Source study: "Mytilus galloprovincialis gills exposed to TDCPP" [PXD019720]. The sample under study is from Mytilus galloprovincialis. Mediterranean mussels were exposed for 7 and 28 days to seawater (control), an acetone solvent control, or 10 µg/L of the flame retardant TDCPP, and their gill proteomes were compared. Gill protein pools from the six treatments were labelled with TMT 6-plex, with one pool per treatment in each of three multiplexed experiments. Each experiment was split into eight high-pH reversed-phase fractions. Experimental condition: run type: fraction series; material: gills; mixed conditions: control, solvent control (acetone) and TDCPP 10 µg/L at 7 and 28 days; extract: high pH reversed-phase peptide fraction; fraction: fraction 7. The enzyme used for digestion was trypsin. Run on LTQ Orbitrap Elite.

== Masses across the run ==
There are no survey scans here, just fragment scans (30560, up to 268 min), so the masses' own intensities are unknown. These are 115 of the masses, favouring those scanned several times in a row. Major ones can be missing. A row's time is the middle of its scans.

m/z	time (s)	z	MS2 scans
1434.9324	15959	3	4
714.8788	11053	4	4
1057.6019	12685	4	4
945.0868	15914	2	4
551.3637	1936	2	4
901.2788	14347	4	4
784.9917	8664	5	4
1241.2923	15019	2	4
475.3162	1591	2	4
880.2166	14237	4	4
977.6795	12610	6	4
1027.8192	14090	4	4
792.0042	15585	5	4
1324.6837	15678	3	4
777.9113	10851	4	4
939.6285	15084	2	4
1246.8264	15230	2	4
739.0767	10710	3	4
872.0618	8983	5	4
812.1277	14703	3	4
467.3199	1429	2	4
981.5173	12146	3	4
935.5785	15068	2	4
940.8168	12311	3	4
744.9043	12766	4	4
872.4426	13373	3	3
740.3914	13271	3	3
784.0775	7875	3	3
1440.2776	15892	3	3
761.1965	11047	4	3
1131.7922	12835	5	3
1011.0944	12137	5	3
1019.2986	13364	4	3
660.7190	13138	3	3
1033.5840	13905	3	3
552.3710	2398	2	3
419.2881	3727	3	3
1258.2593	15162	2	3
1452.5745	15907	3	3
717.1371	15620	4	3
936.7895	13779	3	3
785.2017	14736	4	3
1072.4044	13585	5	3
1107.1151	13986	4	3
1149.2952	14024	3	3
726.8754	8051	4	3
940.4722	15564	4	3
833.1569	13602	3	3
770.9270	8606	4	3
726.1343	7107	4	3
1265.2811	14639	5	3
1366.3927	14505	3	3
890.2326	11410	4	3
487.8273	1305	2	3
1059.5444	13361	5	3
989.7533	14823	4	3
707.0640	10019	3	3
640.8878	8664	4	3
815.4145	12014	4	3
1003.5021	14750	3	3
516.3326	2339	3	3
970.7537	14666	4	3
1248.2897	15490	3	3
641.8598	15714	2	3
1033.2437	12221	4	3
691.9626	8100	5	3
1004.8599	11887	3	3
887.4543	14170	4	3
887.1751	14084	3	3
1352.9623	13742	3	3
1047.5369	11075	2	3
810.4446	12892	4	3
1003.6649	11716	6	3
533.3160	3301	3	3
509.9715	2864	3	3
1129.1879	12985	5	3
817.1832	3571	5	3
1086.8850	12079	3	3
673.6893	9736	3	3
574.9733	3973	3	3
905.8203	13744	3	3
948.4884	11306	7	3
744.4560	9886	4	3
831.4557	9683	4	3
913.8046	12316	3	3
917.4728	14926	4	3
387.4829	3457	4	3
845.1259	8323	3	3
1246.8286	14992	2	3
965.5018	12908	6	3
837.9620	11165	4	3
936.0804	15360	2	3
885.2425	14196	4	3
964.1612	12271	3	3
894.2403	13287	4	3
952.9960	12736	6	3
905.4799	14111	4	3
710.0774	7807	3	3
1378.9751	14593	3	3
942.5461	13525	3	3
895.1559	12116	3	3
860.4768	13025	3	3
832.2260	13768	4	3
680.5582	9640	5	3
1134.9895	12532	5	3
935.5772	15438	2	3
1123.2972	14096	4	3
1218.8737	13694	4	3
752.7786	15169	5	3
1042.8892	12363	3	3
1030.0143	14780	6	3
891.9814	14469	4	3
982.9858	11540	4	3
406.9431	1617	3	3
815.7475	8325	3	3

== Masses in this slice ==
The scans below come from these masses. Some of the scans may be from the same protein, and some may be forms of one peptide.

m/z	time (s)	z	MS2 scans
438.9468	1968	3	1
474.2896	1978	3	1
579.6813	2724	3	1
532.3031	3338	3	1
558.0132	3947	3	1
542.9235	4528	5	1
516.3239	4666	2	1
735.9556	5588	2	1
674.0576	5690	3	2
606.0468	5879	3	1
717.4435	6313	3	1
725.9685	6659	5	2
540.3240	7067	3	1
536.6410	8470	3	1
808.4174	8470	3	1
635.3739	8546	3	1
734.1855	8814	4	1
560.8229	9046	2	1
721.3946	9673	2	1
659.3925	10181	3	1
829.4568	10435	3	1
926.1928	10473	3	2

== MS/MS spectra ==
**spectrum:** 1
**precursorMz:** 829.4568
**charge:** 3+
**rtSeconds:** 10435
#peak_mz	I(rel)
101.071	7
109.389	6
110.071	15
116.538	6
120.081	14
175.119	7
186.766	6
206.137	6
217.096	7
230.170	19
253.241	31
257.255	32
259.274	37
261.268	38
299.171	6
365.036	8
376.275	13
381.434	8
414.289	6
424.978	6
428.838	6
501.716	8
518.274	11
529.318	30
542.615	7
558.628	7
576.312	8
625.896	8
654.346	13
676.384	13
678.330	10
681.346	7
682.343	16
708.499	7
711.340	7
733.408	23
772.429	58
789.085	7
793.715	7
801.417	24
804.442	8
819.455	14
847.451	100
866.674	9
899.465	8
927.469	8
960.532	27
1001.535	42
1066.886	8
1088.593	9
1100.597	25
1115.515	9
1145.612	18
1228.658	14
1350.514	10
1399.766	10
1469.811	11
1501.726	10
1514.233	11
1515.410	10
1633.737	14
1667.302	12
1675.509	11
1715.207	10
Annotation: [(101.071, "immonium Q"), (120.081, "immonium F"), (175.119, "y1+"), (230.170, "intact tag"), (299.171, "int LQG"), (414.289, "b2+"), (529.318, "b3+"), (576.312, "y5+"), (676.384, "b4+"), (733.408, "b5+"), (772.429, "y7+"), (819.455, "a6+"), (847.451, "b6+"), (960.532, "b7+"), (1001.535, "y9+"), (1088.593, "b8+"), (1100.597, "y10+"), (1145.612, "b9+"), (1228.658, "y11+")]
Sequences that fit:
1) (tmt)-ALDFGNLQGLQVTQPVSSVQR (very high)
Protein: Small ribosomal subunit protein eS17 (MGAL_10B054150, A0A8B6CSI5)

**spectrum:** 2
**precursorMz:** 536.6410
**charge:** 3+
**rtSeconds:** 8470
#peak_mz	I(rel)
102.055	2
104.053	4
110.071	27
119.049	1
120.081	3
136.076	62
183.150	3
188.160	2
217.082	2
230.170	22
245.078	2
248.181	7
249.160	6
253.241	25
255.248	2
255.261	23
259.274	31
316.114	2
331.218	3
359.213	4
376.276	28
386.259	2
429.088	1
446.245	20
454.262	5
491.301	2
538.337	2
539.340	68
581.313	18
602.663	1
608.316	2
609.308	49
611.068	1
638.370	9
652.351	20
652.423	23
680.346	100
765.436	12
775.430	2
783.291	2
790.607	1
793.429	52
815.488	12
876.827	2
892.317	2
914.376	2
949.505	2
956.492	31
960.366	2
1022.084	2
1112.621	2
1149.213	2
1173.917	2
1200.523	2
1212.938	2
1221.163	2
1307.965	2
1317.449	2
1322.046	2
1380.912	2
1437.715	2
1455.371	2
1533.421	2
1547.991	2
Annotation: [(102.055, "immonium E"), (136.076, "immonium Y"), (230.170, "intact tag"), (331.218, "a1+"), (359.213, "b1+"), (376.276, "y1+"), (446.245, "b2+"), (539.340, "y2+"), (581.313, "a3+"), (609.308, "b3+"), (652.351, "a4+"), (652.423, "y3+"), (680.346, "b4+"), (765.436, "a5+"), (793.429, "b5+"), (815.488, "y4+"), (956.492, "b6+")]
Sequences that fit:
1) (tmt)-ESYAIYIYK(tmt) (very high)
Protein: Histone H2B (H2B, Q6WV89)

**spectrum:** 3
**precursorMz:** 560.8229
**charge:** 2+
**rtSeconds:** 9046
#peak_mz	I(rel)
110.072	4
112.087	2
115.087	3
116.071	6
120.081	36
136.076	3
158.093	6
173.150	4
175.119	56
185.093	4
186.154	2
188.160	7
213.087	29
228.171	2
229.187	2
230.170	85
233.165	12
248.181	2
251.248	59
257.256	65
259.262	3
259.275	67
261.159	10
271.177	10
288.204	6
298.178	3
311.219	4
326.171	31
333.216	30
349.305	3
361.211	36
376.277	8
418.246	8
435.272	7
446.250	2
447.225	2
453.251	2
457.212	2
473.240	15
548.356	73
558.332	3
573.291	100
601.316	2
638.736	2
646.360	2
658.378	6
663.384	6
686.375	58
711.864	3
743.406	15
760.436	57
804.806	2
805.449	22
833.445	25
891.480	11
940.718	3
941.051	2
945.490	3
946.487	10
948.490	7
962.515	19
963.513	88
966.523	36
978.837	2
Annotation: [(112.087, "immonium R-NH3"), (120.081, "immonium F"), (158.093, "y1-NH3+"), (175.119, "y1+"), (185.093, "int PD-CO"), (213.087, "int PD"), (230.170, "intact tag"), (233.165, "int LF-CO"), (261.159, "int LF"), (271.177, "y2-NH3+"), (288.204, "y2+"), (326.171, "int PDL"), (333.216, "a1+"), (361.211, "b1+"), (418.246, "y3-NH3+"), (435.272, "y3+"), (473.240, "int PDLF"), (548.356, "y4+"), (573.291, "b3+"), (646.360, "y5-NH3+"), (658.378, "a4+"), (663.384, "y5+"), (686.375, "b4+"), (743.406, "y6-NH3+"), (760.436, "y6+"), (805.449, "a5+"), (833.445, "b5+")]
Sequences that fit:
1) (tmt)-MPDLFIR (very high)
Protein: Protein N-terminal asparagine amidohydrolase (MGAL_10B029704, A0A8B6FVB4)

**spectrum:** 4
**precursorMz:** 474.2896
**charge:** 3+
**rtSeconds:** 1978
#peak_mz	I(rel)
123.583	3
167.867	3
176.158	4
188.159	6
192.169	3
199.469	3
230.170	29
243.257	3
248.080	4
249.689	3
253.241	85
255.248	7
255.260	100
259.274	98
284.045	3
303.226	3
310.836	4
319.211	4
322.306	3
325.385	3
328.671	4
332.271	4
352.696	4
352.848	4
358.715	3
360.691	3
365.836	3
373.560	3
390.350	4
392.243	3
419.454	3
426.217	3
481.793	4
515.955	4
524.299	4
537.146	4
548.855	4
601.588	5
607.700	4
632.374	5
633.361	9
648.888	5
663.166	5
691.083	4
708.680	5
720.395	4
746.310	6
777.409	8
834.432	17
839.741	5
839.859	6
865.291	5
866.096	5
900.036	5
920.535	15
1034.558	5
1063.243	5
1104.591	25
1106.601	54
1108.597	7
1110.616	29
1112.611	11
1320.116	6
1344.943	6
Annotation: [(230.170, "intact tag"), (633.361, "y3+"), (720.395, "y4+"), (777.409, "y5+"), (834.432, "y6+")]
Sequences that fit:
1) (tmt)-K(tmt)GGSC(cam)PK(tmt) (moderate)
Protein: Apextrin C-terminal domain-containing protein (MGAL_10B090758, A0A8B6ER85), if the peptide is right

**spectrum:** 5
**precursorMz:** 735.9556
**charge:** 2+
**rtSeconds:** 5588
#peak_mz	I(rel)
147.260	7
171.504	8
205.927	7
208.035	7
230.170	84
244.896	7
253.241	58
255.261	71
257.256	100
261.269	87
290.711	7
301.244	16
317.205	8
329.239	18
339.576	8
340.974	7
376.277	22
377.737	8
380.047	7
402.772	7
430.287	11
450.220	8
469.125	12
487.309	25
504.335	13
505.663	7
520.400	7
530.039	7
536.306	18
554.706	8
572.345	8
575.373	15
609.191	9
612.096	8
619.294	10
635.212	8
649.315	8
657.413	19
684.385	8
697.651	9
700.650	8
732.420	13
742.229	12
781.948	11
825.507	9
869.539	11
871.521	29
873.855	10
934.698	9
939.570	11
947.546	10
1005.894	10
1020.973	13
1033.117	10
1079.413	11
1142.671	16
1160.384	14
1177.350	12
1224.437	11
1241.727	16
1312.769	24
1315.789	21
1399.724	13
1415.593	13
Annotation: [(230.170, "intact tag"), (301.244, "a1+"), (329.239, "b1+"), (376.277, "y1+"), (430.287, "b2+"), (487.309, "b3+"), (504.335, "y2+"), (575.373, "y3+"), (657.413, "b5+"), (825.507, "b7+"), (871.521, "y7+"), (1142.671, "y10+")]
Sequences that fit:
1) (tmt)-VTGIGPAAAQK(tmt) (very high)
Protein: DNA polymerase (MGAL_10B049559, A0A8B6EXQ4)

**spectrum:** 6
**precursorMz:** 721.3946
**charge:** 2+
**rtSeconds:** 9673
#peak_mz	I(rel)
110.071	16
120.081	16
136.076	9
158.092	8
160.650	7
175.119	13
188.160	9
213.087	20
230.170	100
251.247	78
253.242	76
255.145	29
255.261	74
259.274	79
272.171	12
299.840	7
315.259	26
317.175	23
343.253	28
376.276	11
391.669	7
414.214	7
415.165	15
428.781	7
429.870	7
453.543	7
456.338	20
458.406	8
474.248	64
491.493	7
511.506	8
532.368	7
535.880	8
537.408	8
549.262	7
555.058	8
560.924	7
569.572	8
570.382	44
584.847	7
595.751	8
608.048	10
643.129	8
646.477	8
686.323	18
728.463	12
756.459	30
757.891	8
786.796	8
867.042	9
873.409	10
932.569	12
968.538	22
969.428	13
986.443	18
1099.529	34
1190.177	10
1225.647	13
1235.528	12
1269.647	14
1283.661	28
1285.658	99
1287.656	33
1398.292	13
Annotation: [(158.092, "y1-NH3+"), (175.119, "y1+"), (230.170, "intact tag"), (255.145, "y2-NH3+"), (272.171, "y2+"), (315.259, "a1+"), (343.253, "b1+"), (414.214, "int INW"), (415.165, "int PDMA"), (456.338, "b2+"), (474.248, "y4+"), (570.382, "b3+"), (686.323, "y6+"), (728.463, "a4+"), (756.459, "b4+"), (968.538, "b6+"), (969.428, "y8-NH3+"), (986.443, "y8+"), (1099.529, "y9+")]
Sequences that fit:
1) (tmt)-IINWPDMAPR (very high)
Protein: Uncharacterized protein (MGAL_10B023232, A0A8B6H5N1)

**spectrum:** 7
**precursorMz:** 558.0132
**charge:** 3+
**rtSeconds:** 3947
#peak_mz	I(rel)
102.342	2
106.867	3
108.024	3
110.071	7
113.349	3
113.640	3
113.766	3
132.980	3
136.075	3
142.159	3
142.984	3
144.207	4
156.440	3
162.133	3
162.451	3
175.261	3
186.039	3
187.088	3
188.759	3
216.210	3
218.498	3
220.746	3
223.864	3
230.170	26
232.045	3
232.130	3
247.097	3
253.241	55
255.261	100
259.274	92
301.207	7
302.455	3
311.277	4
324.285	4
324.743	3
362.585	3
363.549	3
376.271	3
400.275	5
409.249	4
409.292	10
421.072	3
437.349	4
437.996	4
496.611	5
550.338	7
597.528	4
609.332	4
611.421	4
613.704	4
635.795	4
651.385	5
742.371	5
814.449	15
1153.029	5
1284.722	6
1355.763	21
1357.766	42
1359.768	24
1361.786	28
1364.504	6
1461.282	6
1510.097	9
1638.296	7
Annotation: [(136.075, "immonium Y"), (230.170, "intact tag"), (301.207, "b1+"), (376.271, "y1+"), (400.275, "b2+"), (550.338, "y3+"), (651.385, "y4+"), (814.449, "y5+")]
Sequences that fit:
1) (tmt)-AVTK(tmt)YTSSK(tmt) (high)
Protein: Histone H2B (H2B, Q6WV89)

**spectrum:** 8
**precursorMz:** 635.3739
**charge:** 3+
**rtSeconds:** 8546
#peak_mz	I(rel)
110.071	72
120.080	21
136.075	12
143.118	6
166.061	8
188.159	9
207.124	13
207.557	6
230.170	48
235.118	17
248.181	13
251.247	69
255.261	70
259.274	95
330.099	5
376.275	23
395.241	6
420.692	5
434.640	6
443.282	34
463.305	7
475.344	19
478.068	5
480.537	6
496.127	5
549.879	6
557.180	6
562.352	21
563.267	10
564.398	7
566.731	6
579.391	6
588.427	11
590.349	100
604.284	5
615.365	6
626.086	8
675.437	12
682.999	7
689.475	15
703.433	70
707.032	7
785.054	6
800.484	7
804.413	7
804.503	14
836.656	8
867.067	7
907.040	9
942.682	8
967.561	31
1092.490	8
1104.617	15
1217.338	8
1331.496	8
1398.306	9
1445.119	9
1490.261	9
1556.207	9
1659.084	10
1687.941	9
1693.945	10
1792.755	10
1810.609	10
Annotation: [(110.071, "immonium H"), (120.080, "immonium F"), (136.075, "immonium Y"), (207.124, "int PH-CO"), (230.170, "intact tag"), (235.118, "int PH"), (376.275, "y1+"), (443.282, "b2+"), (475.344, "y2+"), (562.352, "a3+"), (588.427, "y3+"), (590.349, "b3+"), (675.437, "a4+"), (689.475, "y4+"), (703.433, "b4+"), (800.484, "b5+"), (804.503, "y5+"), (967.561, "y6+"), (1104.617, "y7+")]
Sequences that fit:
1) (tmt)-VNFLPHYDTIVK(tmt) (very high)
Protein: Structural maintenance of chromosomes flexible hinge domain-containing protein 1 (MGAL_10B051543, A0A8B6E311)

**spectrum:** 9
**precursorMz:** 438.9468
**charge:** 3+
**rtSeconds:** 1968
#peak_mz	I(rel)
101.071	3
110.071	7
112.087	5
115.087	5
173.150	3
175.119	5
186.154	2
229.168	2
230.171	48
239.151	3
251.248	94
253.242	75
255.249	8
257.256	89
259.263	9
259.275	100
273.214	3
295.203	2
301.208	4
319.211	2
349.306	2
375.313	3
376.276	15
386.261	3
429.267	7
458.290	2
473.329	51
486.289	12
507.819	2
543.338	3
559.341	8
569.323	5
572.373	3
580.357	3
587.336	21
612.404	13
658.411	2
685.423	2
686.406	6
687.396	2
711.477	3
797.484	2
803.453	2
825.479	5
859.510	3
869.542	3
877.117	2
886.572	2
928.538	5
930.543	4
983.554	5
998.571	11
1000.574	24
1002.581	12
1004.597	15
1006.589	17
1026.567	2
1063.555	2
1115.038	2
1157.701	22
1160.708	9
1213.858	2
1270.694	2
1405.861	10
Annotation: [(101.071, "immonium Q"), (112.087, "immonium R-NH3"), (230.171, "intact tag"), (273.214, "a1+"), (301.208, "b1+"), (376.276, "y1+"), (429.267, "b2+"), (458.290, "a3+"), (473.329, "y2+"), (486.289, "b3+"), (507.819, "y7++"), (559.341, "a4+"), (569.323, "b4-H2O+"), (587.336, "b4+"), (612.404, "y3-NH3+"), (658.411, "a5+"), (686.406, "b5+"), (711.477, "y4-NH3+"), (825.479, "b6-NH3+"), (869.542, "y6-NH3+"), (886.572, "y6+")]
Sequences that fit:
1) (tmt)-AQGTVRPK(tmt) (very high)
Protein: Nitric oxide synthase 1 (MGAL_10B001280, A0A8B6G6T2)

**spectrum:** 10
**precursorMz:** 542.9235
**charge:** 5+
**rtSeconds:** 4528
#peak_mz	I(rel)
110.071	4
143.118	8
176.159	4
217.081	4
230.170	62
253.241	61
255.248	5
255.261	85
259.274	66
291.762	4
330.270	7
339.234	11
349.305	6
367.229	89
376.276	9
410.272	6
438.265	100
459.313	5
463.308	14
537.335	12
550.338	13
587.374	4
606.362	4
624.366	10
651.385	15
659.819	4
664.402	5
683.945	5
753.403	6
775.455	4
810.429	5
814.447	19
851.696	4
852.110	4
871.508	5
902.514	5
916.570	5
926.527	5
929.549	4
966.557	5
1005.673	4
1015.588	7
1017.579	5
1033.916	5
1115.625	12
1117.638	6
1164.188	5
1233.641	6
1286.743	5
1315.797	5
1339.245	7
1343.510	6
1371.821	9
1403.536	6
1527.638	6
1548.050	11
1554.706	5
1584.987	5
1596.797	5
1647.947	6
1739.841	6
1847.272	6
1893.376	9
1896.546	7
Compared with scan 7, this peptide measures about 1038.56 Da heavier. The peaks in common include scan 7's y1+, y3+, y4+ and y5+.
Annotation: [(110.071, "immonium H"), (217.081, "int SE"), (230.170, "intact tag"), (339.234, "a1+"), (367.229, "b1+"), (376.276, "y1+"), (410.272, "a2+"), (438.265, "b2+"), (459.313, "int TK(tmt)"), (463.308, "y2+"), (537.335, "b3+"), (550.338, "y3+"), (587.374, "int GTK(tmt)A"), (606.362, "b4-H2O+"), (624.366, "b4+"), (651.385, "y4+"), (753.403, "b5+"), (810.429, "b6+"), (814.447, "y5+"), (1371.821, "y8+")]
Sequences that fit:
1) (tmt)-HAVSEGTK(tmt)AVTK(tmt)YTSSK(tmt) (very high)
Protein: Histone H2B (H2B, Q6WV89)

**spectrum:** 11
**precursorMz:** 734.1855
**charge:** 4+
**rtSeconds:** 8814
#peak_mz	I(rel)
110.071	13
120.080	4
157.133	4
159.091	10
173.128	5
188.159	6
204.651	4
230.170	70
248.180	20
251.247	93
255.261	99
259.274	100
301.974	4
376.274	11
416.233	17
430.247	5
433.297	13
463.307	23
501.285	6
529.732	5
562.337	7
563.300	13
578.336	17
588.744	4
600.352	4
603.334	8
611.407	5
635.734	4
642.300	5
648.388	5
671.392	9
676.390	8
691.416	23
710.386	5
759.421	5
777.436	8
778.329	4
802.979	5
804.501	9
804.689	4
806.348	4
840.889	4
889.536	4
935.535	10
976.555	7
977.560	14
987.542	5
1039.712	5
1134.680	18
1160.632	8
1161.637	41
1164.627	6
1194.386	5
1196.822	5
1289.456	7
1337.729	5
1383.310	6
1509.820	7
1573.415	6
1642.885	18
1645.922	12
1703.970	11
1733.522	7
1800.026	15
Annotation: [(120.080, "immonium F"), (230.170, "intact tag"), (376.274, "y1+"), (416.233, "b2+"), (463.307, "y2+"), (563.300, "b3+"), (578.336, "y3+"), (648.388, "a4+"), (671.392, "int SK(tmt)PE"), (676.390, "b4+"), (691.416, "y4+"), (759.421, "b5-H2O+"), (777.436, "b5+"), (804.501, "y5+"), (935.535, "y6+"), (1134.680, "b6+"), (1161.637, "y8+"), (1800.026, "y12+")]
Sequences that fit:
1) (tmt)-ADFLTK(tmt)PPSK(tmt)PEMILDSK(tmt) (very high)
Protein: Uncharacterized protein (MGAL_10B023232, A0A8B6H5N1)

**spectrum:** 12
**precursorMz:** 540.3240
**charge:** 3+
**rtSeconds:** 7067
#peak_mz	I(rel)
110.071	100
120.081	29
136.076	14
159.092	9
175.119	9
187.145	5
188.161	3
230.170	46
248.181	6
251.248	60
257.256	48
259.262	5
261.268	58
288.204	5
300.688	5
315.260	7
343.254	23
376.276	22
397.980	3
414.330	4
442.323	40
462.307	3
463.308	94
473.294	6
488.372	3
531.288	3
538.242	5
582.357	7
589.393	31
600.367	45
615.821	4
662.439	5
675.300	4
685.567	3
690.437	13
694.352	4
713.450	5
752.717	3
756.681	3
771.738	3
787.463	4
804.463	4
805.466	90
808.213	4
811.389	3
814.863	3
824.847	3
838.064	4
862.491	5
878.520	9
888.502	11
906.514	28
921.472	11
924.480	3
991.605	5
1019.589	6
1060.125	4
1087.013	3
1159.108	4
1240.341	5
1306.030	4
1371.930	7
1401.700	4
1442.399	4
Annotation: [(110.071, "immonium H"), (120.081, "immonium F"), (230.170, "intact tag"), (300.688, "y3++"), (315.260, "a1+"), (343.254, "b1+"), (376.276, "y1+"), (414.330, "a2+"), (442.323, "b2+"), (463.308, "y2+"), (582.357, "y3-H2O+"), (589.393, "b3+"), (600.367, "y3+"), (662.439, "a4+"), (690.437, "b4+"), (713.450, "y4+"), (787.463, "b5-H2O+"), (805.466, "b5+"), (878.520, "a6+"), (888.502, "b6-H2O+"), (906.514, "b6+"), (991.605, "a7+"), (1019.589, "b7+")]
Sequences that fit:
1) (tmt)-LVFTDTLHSK(tmt) (very high)
Protein: Nitric oxide synthase 1 (MGAL_10B001280, A0A8B6G6T2)

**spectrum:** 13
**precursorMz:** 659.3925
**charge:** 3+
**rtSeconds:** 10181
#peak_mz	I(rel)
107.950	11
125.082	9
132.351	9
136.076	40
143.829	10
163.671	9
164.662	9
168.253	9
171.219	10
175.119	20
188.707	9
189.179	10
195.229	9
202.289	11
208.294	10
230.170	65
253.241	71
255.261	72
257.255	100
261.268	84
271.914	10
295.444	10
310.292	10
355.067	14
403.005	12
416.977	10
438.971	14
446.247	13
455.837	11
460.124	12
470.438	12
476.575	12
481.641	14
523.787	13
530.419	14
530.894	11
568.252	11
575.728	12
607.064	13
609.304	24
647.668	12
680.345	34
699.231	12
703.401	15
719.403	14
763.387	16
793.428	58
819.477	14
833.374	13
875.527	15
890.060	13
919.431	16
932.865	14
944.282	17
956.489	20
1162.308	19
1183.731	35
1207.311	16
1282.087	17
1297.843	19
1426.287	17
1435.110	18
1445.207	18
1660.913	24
Against scan 2, this peptide measures about 368.25 Da heavier. Recurring here: that scan's b2+, b3+, b4+, b5+ and b6+. Moved by the same mass: scan 2's y4+ to 1183.731 (y7+ here).
Annotation: [(136.076, "immonium Y"), (175.119, "y1+"), (230.170, "intact tag"), (446.247, "b2+"), (609.304, "b3+"), (680.345, "b4+"), (793.428, "b5+"), (956.489, "b6+"), (1183.731, "y7+")]
Sequences that fit:
1) (tmt)-ESYAIYIYK(tmt)VLR (very high)
Protein: Histone H2B (H2B, Q6WV89)

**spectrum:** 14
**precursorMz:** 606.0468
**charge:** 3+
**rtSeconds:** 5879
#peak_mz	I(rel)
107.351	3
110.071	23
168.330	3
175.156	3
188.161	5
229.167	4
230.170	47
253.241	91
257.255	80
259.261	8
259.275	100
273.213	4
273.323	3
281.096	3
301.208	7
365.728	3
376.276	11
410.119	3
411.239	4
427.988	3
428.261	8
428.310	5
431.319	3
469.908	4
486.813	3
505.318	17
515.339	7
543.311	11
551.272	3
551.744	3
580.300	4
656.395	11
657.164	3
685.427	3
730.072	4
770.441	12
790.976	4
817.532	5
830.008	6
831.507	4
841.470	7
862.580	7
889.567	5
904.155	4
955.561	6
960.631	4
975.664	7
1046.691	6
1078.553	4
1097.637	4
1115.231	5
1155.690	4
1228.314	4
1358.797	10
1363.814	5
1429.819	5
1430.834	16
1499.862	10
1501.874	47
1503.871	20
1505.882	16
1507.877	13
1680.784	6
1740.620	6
Annotation: [(230.170, "intact tag"), (273.213, "a1+"), (301.208, "b1+"), (376.276, "y1+"), (505.318, "y2+"), (515.339, "y5-NH3++"), (543.311, "b5+"), (656.395, "b6+"), (770.441, "b7+"), (841.470, "b8+"), (862.580, "y3+"), (975.664, "y4+"), (1046.691, "y5+")]
Sequences that fit:
1) (tmt)-AGGGALNALK(tmt)EK(tmt) (high)
Protein: Tropomyosin (MGAL_10B038529, A0A8B6F509)

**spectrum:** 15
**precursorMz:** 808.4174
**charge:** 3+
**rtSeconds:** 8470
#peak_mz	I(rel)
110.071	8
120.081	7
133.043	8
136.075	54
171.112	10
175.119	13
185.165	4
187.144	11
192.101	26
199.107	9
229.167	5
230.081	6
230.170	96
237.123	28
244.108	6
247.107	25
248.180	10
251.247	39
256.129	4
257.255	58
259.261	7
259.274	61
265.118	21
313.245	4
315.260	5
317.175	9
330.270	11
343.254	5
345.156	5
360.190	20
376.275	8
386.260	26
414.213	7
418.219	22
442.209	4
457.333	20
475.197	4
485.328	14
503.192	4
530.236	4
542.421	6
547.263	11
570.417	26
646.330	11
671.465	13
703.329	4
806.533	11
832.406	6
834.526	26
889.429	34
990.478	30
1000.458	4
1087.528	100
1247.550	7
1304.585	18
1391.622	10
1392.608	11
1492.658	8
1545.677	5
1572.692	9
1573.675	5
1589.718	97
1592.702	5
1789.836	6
Annotation: [(133.043, "immonium C(cam)"), (136.075, "immonium Y"), (171.112, "int PT-CO"), (175.119, "y1+"), (199.107, "int PT"), (230.170, "intact tag"), (237.123, "a2+"), (244.108, "int GW"), (247.107, "b2-H2O+"), (256.129, "int PTG"), (265.118, "b2+"), (345.156, "int TGW"), (360.190, "b3-H2O+"), (418.219, "y3+"), (442.209, "int PTGW"), (457.333, "int VK(tmt)"), (503.192, "int PTSGC(cam)"), (530.236, "y4-NH3+"), (547.263, "y4+"), (570.417, "int LVK(tmt)"), (646.330, "y5+"), (671.465, "int TLVK(tmt)"), (806.533, "a5+"), (832.406, "y6+"), (834.526, "b5+"), (889.429, "y7+"), (990.478, "y8+"), (1087.528, "y9+"), (1247.550, "y10+"), (1304.585, "y11+"), (1391.622, "y12+"), (1492.658, "y13+"), (1572.692, "y14-NH3+"), (1589.718, "y14+")]
Sequences that fit:
1) YTLVK(tmt)PTSGC(cam)PTGWVEGWR (very high)
Protein: Apextrin C-terminal domain-containing protein (MGAL_10B090758, A0A8B6ER85)

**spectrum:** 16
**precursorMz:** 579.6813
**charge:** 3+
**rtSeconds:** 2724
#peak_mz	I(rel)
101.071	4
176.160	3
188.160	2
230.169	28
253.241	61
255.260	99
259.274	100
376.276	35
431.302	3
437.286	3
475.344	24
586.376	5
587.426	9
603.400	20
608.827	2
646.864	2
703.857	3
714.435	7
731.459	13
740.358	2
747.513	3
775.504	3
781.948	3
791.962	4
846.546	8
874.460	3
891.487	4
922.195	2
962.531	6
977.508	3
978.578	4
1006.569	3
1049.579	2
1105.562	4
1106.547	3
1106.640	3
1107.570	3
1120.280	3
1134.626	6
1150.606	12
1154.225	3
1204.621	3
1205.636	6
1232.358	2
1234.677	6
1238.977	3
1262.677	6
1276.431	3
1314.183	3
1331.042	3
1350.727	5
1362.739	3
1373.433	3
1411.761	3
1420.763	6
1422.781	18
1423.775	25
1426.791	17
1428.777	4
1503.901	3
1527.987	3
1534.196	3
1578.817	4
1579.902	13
Annotation: [(101.071, "immonium Q"), (230.169, "intact tag"), (376.276, "y1+"), (475.344, "y2+"), (586.376, "y3-NH3+"), (587.426, "b1+"), (603.400, "y3+"), (714.435, "y4-NH3+"), (731.459, "y4+"), (747.513, "a3+"), (775.504, "b3+"), (846.546, "b4+"), (874.460, "y5-NH3+"), (891.487, "y5+"), (962.531, "y6+"), (978.578, "a5+"), (1006.569, "b5+"), (1106.640, "a6+"), (1134.626, "b6+"), (1150.606, "y8+"), (1262.677, "b7+")]
Sequences that fit:
1) (tmt)-K(tmt)STAC(cam)QQVK(tmt) (very high)
Protein: Apextrin C-terminal domain-containing protein (MGAL_10B090758, A0A8B6ER85)

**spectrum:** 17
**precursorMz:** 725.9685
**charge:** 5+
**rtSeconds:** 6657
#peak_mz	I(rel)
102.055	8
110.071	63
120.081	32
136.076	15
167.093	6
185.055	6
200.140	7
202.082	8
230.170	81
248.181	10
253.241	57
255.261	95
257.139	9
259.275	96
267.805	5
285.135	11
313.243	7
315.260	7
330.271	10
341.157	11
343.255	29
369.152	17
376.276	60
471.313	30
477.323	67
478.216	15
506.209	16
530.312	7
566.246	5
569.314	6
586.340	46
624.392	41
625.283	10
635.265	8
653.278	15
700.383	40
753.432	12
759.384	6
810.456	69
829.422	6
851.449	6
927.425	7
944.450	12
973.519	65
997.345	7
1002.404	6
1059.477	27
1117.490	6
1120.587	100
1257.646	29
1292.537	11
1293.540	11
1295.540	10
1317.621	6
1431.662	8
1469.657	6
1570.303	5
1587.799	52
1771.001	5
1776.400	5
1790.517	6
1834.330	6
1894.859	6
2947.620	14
Annotation: [(102.055, "immonium E"), (110.071, "immonium H"), (120.081, "immonium F"), (136.076, "immonium Y"), (202.082, "int NS"), (230.170, "intact tag"), (257.139, "int HF-CO"), (285.135, "int HF"), (315.260, "a1+"), (343.255, "b1+"), (369.152, "int SSGH"), (376.276, "y1+"), (471.313, "b2+"), (477.323, "y2+"), (530.312, "int DK(tmt)G"), (569.314, "b3-NH3+"), (586.340, "b3+"), (624.392, "y3+"), (700.383, "b4+"), (753.432, "y4+"), (810.456, "y5+"), (829.422, "b5+"), (927.425, "b6-NH3+"), (944.450, "b6+"), (973.519, "y6+"), (1059.477, "b7+"), (1120.587, "y7+"), (1257.646, "y8+"), (1587.799, "b10+")]
Sequences that fit:
1) (tmt)-LQDNEDDK(tmt)GNINSVSSGHHFYGEFTK(tmt) (very high)
Protein: Apextrin C-terminal domain-containing protein (MGAL_10B090758, A0A8B6ER85)

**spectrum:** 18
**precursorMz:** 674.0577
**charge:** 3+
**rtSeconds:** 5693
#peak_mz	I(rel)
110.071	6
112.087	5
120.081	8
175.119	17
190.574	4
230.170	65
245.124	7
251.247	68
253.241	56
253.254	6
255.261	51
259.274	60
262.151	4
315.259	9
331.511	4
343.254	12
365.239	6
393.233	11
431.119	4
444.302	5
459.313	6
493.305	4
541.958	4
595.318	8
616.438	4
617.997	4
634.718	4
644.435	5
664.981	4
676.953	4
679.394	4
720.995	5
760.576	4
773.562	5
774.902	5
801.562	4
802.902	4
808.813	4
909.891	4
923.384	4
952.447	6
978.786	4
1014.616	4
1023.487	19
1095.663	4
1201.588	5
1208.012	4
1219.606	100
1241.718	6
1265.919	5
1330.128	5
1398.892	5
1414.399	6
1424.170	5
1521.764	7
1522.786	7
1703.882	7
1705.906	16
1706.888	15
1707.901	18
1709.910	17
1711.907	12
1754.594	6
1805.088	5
Annotation: [(112.087, "immonium R-NH3"), (120.081, "immonium F"), (175.119, "y1+"), (230.170, "intact tag"), (245.124, "y2-NH3+"), (262.151, "y2+"), (315.259, "a1+"), (343.254, "b1+"), (444.302, "b2+"), (595.318, "y5+"), (773.562, "a3+"), (801.562, "b3+"), (952.447, "y8+"), (1023.487, "y9+"), (1201.588, "y11-H2O+"), (1219.606, "y11+")]
Sequences that fit:
1) (tmt)-ITK(tmt)PVANNESFVSR (very high)
Protein: Nitric oxide synthase 1 (MGAL_10B001280, A0A8B6G6T2)

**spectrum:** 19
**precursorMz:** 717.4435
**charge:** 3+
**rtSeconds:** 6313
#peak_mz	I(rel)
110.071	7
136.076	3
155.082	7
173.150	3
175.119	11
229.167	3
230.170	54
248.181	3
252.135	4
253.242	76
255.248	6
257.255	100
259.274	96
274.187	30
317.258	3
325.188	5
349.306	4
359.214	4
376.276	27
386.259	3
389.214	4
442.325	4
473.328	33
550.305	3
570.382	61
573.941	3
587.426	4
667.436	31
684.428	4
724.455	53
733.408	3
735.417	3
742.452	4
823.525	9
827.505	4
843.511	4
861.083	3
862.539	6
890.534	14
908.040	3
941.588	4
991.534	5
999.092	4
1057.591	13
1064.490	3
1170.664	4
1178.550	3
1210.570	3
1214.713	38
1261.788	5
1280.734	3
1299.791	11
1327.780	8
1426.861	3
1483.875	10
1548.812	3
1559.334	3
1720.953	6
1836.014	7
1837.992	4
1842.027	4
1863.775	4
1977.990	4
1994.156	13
Annotation: [(230.170, "intact tag"), (252.135, "int GPP"), (325.188, "int PIN"), (359.214, "b1+"), (376.276, "y1+"), (473.328, "y2+"), (570.382, "y3+"), (667.436, "y4+"), (724.455, "y5+"), (742.452, "b10++"), (823.525, "y6+"), (862.539, "a4+"), (890.534, "b4+"), (1214.713, "b7+"), (1426.861, "b9+"), (1483.875, "b10+")]
Sequences that fit:
1) (tmt)-ESSK(tmt)PINIVGPPPK(tmt) (very high)
Protein: Carboxylic ester hydrolase (MGAL_10B003787, A0A8B6FDR5)

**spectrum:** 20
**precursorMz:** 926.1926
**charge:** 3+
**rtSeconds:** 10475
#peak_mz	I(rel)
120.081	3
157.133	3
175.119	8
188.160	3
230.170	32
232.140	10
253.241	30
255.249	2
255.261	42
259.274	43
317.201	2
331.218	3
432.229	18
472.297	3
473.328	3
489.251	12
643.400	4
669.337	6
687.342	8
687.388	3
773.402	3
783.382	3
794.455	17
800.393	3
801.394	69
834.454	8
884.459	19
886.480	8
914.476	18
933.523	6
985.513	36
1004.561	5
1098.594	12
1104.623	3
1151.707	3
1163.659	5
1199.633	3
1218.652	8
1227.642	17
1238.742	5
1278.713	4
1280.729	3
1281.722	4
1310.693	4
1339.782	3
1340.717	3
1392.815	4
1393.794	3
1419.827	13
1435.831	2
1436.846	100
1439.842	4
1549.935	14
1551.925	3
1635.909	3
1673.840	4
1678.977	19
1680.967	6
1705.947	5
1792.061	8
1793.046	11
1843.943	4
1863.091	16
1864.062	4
Annotation: [(120.081, "immonium F"), (175.119, "y1+"), (230.170, "intact tag"), (317.201, "b1+"), (432.229, "b2+"), (489.251, "b3+"), (643.400, "int PTSK(tmt)"), (669.337, "b5-H2O+"), (687.342, "b5+"), (773.402, "a6+"), (783.382, "b6-H2O+"), (794.455, "y6+"), (801.394, "b6+"), (886.480, "a7+"), (914.476, "b7+"), (985.513, "b8+"), (1098.594, "b9+"), (1151.707, "y7+"), (1227.642, "b10+"), (1238.742, "y8+"), (1339.782, "y9+"), (1340.717, "b11+"), (1419.827, "y10-NH3+"), (1436.846, "y10+"), (1549.935, "y11+"), (1678.977, "y12+"), (1792.061, "y13+"), (1863.091, "y14+")]
Sequences that fit:
1) (tmt)-SDGPTNIAIELPTSK(tmt)PFYLVR (very high)
Protein: Apextrin C-terminal domain-containing protein (MGAL_10B090758, A0A8B6ER85)

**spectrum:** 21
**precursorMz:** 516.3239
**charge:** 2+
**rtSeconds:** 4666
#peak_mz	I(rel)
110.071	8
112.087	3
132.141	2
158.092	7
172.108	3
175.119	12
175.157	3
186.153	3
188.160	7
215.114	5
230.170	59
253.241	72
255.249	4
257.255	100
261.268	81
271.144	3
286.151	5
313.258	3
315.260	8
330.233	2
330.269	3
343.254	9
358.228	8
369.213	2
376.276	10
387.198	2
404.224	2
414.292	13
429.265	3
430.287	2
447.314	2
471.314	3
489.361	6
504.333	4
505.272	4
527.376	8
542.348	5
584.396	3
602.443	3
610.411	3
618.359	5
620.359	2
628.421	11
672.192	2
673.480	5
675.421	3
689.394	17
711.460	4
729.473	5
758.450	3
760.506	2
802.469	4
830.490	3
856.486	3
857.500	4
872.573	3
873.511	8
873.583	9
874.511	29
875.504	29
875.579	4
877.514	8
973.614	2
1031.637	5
Annotation: [(112.087, "immonium R-NH3"), (158.092, "y1-NH3+"), (175.119, "y1+"), (215.114, "y2-NH3+"), (230.170, "intact tag"), (286.151, "y3-NH3+"), (315.260, "a1+"), (343.254, "b1+"), (387.198, "y4-NH3+"), (404.224, "y4+"), (414.292, "b2+"), (505.272, "y5+"), (527.376, "b3+"), (610.411, "b4-H2O+"), (618.359, "y6+"), (628.421, "b4+"), (689.394, "y7+"), (711.460, "b5-H2O+"), (729.473, "b5+"), (1031.637, "p+")]
Sequences that fit:
1) (tmt)-IAITTAGR (very high)
Protein: WWE domain-containing protein (MGAL_10B077728, A0A8B6DV78)

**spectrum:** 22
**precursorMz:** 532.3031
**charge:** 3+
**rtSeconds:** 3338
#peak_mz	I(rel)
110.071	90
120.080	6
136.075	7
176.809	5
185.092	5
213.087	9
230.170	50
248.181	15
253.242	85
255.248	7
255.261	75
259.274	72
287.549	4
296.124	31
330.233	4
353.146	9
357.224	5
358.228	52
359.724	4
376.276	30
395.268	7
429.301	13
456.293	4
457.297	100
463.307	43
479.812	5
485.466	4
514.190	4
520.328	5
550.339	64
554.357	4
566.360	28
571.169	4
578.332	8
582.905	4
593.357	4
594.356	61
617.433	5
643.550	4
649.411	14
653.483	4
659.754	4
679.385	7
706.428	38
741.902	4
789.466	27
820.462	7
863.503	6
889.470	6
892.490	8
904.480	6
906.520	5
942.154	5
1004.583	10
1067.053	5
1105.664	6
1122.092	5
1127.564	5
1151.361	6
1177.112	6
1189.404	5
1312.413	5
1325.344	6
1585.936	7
Annotation: [(110.071, "immonium H"), (185.092, "int PD-CO"), (213.087, "int PD"), (230.170, "intact tag"), (296.124, "int PDT(-h2o)"), (330.233, "a1+"), (353.146, "int PDT(-h2o)G"), (358.228, "b1+"), (376.276, "y1+"), (429.301, "a2+"), (457.297, "b2+"), (463.307, "y2+"), (550.339, "y3+"), (566.360, "a3+"), (594.356, "b3+"), (649.411, "y4+"), (706.428, "y5+"), (789.466, "y6+"), (889.470, "b6+")]
Sequences that fit:
1) (tmt)-QVHPDT(-h2o)GVSSK(tmt) (high)
Protein: Histone H2B (H2B, Q6WV89)

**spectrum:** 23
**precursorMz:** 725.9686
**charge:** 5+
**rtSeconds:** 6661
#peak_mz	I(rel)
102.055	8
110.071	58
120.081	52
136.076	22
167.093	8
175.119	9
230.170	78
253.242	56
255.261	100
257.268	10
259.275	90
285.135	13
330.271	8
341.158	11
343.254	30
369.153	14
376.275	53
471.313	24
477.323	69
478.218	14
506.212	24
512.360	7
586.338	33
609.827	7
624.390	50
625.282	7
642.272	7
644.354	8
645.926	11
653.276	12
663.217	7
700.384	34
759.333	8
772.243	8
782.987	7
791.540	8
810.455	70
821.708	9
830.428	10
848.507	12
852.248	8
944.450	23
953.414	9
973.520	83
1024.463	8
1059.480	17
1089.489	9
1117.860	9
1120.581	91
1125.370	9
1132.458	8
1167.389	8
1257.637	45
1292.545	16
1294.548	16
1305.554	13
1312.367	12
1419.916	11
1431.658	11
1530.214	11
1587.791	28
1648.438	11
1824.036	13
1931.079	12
Same precursor as scan 17 and at about the same time. The peaks in common include scan 17's b10+, y1+, y2+, y3+, y5+, y6+, y7+ and y8+.
Annotation: [(102.055, "immonium E"), (110.071, "immonium H"), (120.081, "immonium F"), (136.076, "immonium Y"), (230.170, "intact tag"), (285.135, "int HF"), (343.254, "b1+"), (369.153, "int SSGH"), (376.275, "y1+"), (471.313, "b2+"), (477.323, "y2+"), (586.338, "b3+"), (624.390, "y3+"), (644.354, "int DK(tmt)GN"), (700.384, "b4+"), (810.455, "y5+"), (944.450, "b6+"), (973.520, "y6+"), (1059.480, "b7+"), (1120.581, "y7+"), (1257.637, "y8+"), (1587.791, "b10+")]
Sequences that fit:
1) (tmt)-LQDNEDDK(tmt)GNINSVSSGHHFYGEFTK(tmt) (very high)
Protein: Apextrin C-terminal domain-containing protein (MGAL_10B090758, A0A8B6ER85)

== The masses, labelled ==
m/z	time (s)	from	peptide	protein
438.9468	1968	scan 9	(tmt)-AQGTVRPK(tmt)	Nitric oxide synthase 1 (A0A8B6G6T2)
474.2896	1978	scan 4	(tmt)-K(tmt)GGSC(cam)PK(tmt) (uncertain)	Apextrin C-terminal domain-containing protein (A0A8B6ER85), if the peptide is right
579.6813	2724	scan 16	(tmt)-K(tmt)STAC(cam)QQVK(tmt)	Apextrin C-terminal domain-containing protein (A0A8B6ER85)
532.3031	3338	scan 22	(tmt)-QVHPDT(-h2o)GVSSK(tmt)	H2B
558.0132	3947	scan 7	(tmt)-AVTK(tmt)YTSSK(tmt)	H2B
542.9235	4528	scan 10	(tmt)-HAVSEGTK(tmt)AVTK(tmt)YTSSK(tmt)	H2B
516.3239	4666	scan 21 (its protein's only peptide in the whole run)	(tmt)-IAITTAGR	WWE domain-containing protein (A0A8B6DV78) (rests on one peptide)
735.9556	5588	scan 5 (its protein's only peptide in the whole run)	(tmt)-VTGIGPAAAQK(tmt)	DNA polymerase (A0A8B6EXQ4) (rests on one peptide)
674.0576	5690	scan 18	(tmt)-ITK(tmt)PVANNESFVSR	Nitric oxide synthase 1 (A0A8B6G6T2)
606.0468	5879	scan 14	(tmt)-AGGGALNALK(tmt)EK(tmt)	Tropomyosin (A0A8B6F509)
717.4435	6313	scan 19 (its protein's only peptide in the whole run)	(tmt)-ESSK(tmt)PINIVGPPPK(tmt)	Carboxylic ester hydrolase (A0A8B6FDR5) (rests on one peptide)
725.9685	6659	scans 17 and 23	(tmt)-LQDNEDDK(tmt)GNINSVSSGHHFYGEFTK(tmt)	Apextrin C-terminal domain-containing protein (A0A8B6ER85)
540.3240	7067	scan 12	(tmt)-LVFTDTLHSK(tmt)	Nitric oxide synthase 1 (A0A8B6G6T2)
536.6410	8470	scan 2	(tmt)-ESYAIYIYK(tmt)	H2B
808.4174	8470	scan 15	YTLVK(tmt)PTSGC(cam)PTGWVEGWR	Apextrin C-terminal domain-containing protein (A0A8B6ER85)
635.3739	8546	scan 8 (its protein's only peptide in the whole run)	(tmt)-VNFLPHYDTIVK(tmt)	Structural maintenance of chromosomes flexible hinge domain-containing protein 1 (A0A8B6E311) (rests on one peptide)
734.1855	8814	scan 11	(tmt)-ADFLTK(tmt)PPSK(tmt)PEMILDSK(tmt)	Uncharacterized protein (A0A8B6H5N1)
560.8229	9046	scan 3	(tmt)-MPDLFIR	Protein N-terminal asparagine amidohydrolase (A0A8B6FVB4)
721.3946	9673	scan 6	(tmt)-IINWPDMAPR	Uncharacterized protein (A0A8B6H5N1)
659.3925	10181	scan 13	(tmt)-ESYAIYIYK(tmt)VLR	H2B
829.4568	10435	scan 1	(tmt)-ALDFGNLQGLQVTQPVSSVQR	Small ribosomal subunit protein eS17 (A0A8B6CSI5)
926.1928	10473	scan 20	(tmt)-SDGPTNIAIELPTSK(tmt)PFYLVR	Apextrin C-terminal domain-containing protein (A0A8B6ER85)

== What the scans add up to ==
- Scans 2, 7, 10, 13 and 22: 5 peptides of Histone H2B (H2B, Q6WV89). These scans cover residues 34-56 and 108-124 of its 124 residues.
- Scans 6 and 11: 2 peptides of Uncharacterized protein (MGAL_10B023232, A0A8B6H5N1). These scans cover residues 112-139 of its 680 residues.
- Scans 9, 12 and 18: 3 peptides of Nitric oxide synthase 1 (MGAL_10B001280, A0A8B6G6T2). These scans cover residues 126-139, 328-337 and 362-369 of its 1498 residues.
- Scans 15, 16, 17, 20 and 23: 4 peptides of Apextrin C-terminal domain-containing protein (MGAL_10B090758, A0A8B6ER85). These scans cover residues 25-69 and 153-182 of its 226 residues. Scan 4 may belong here too.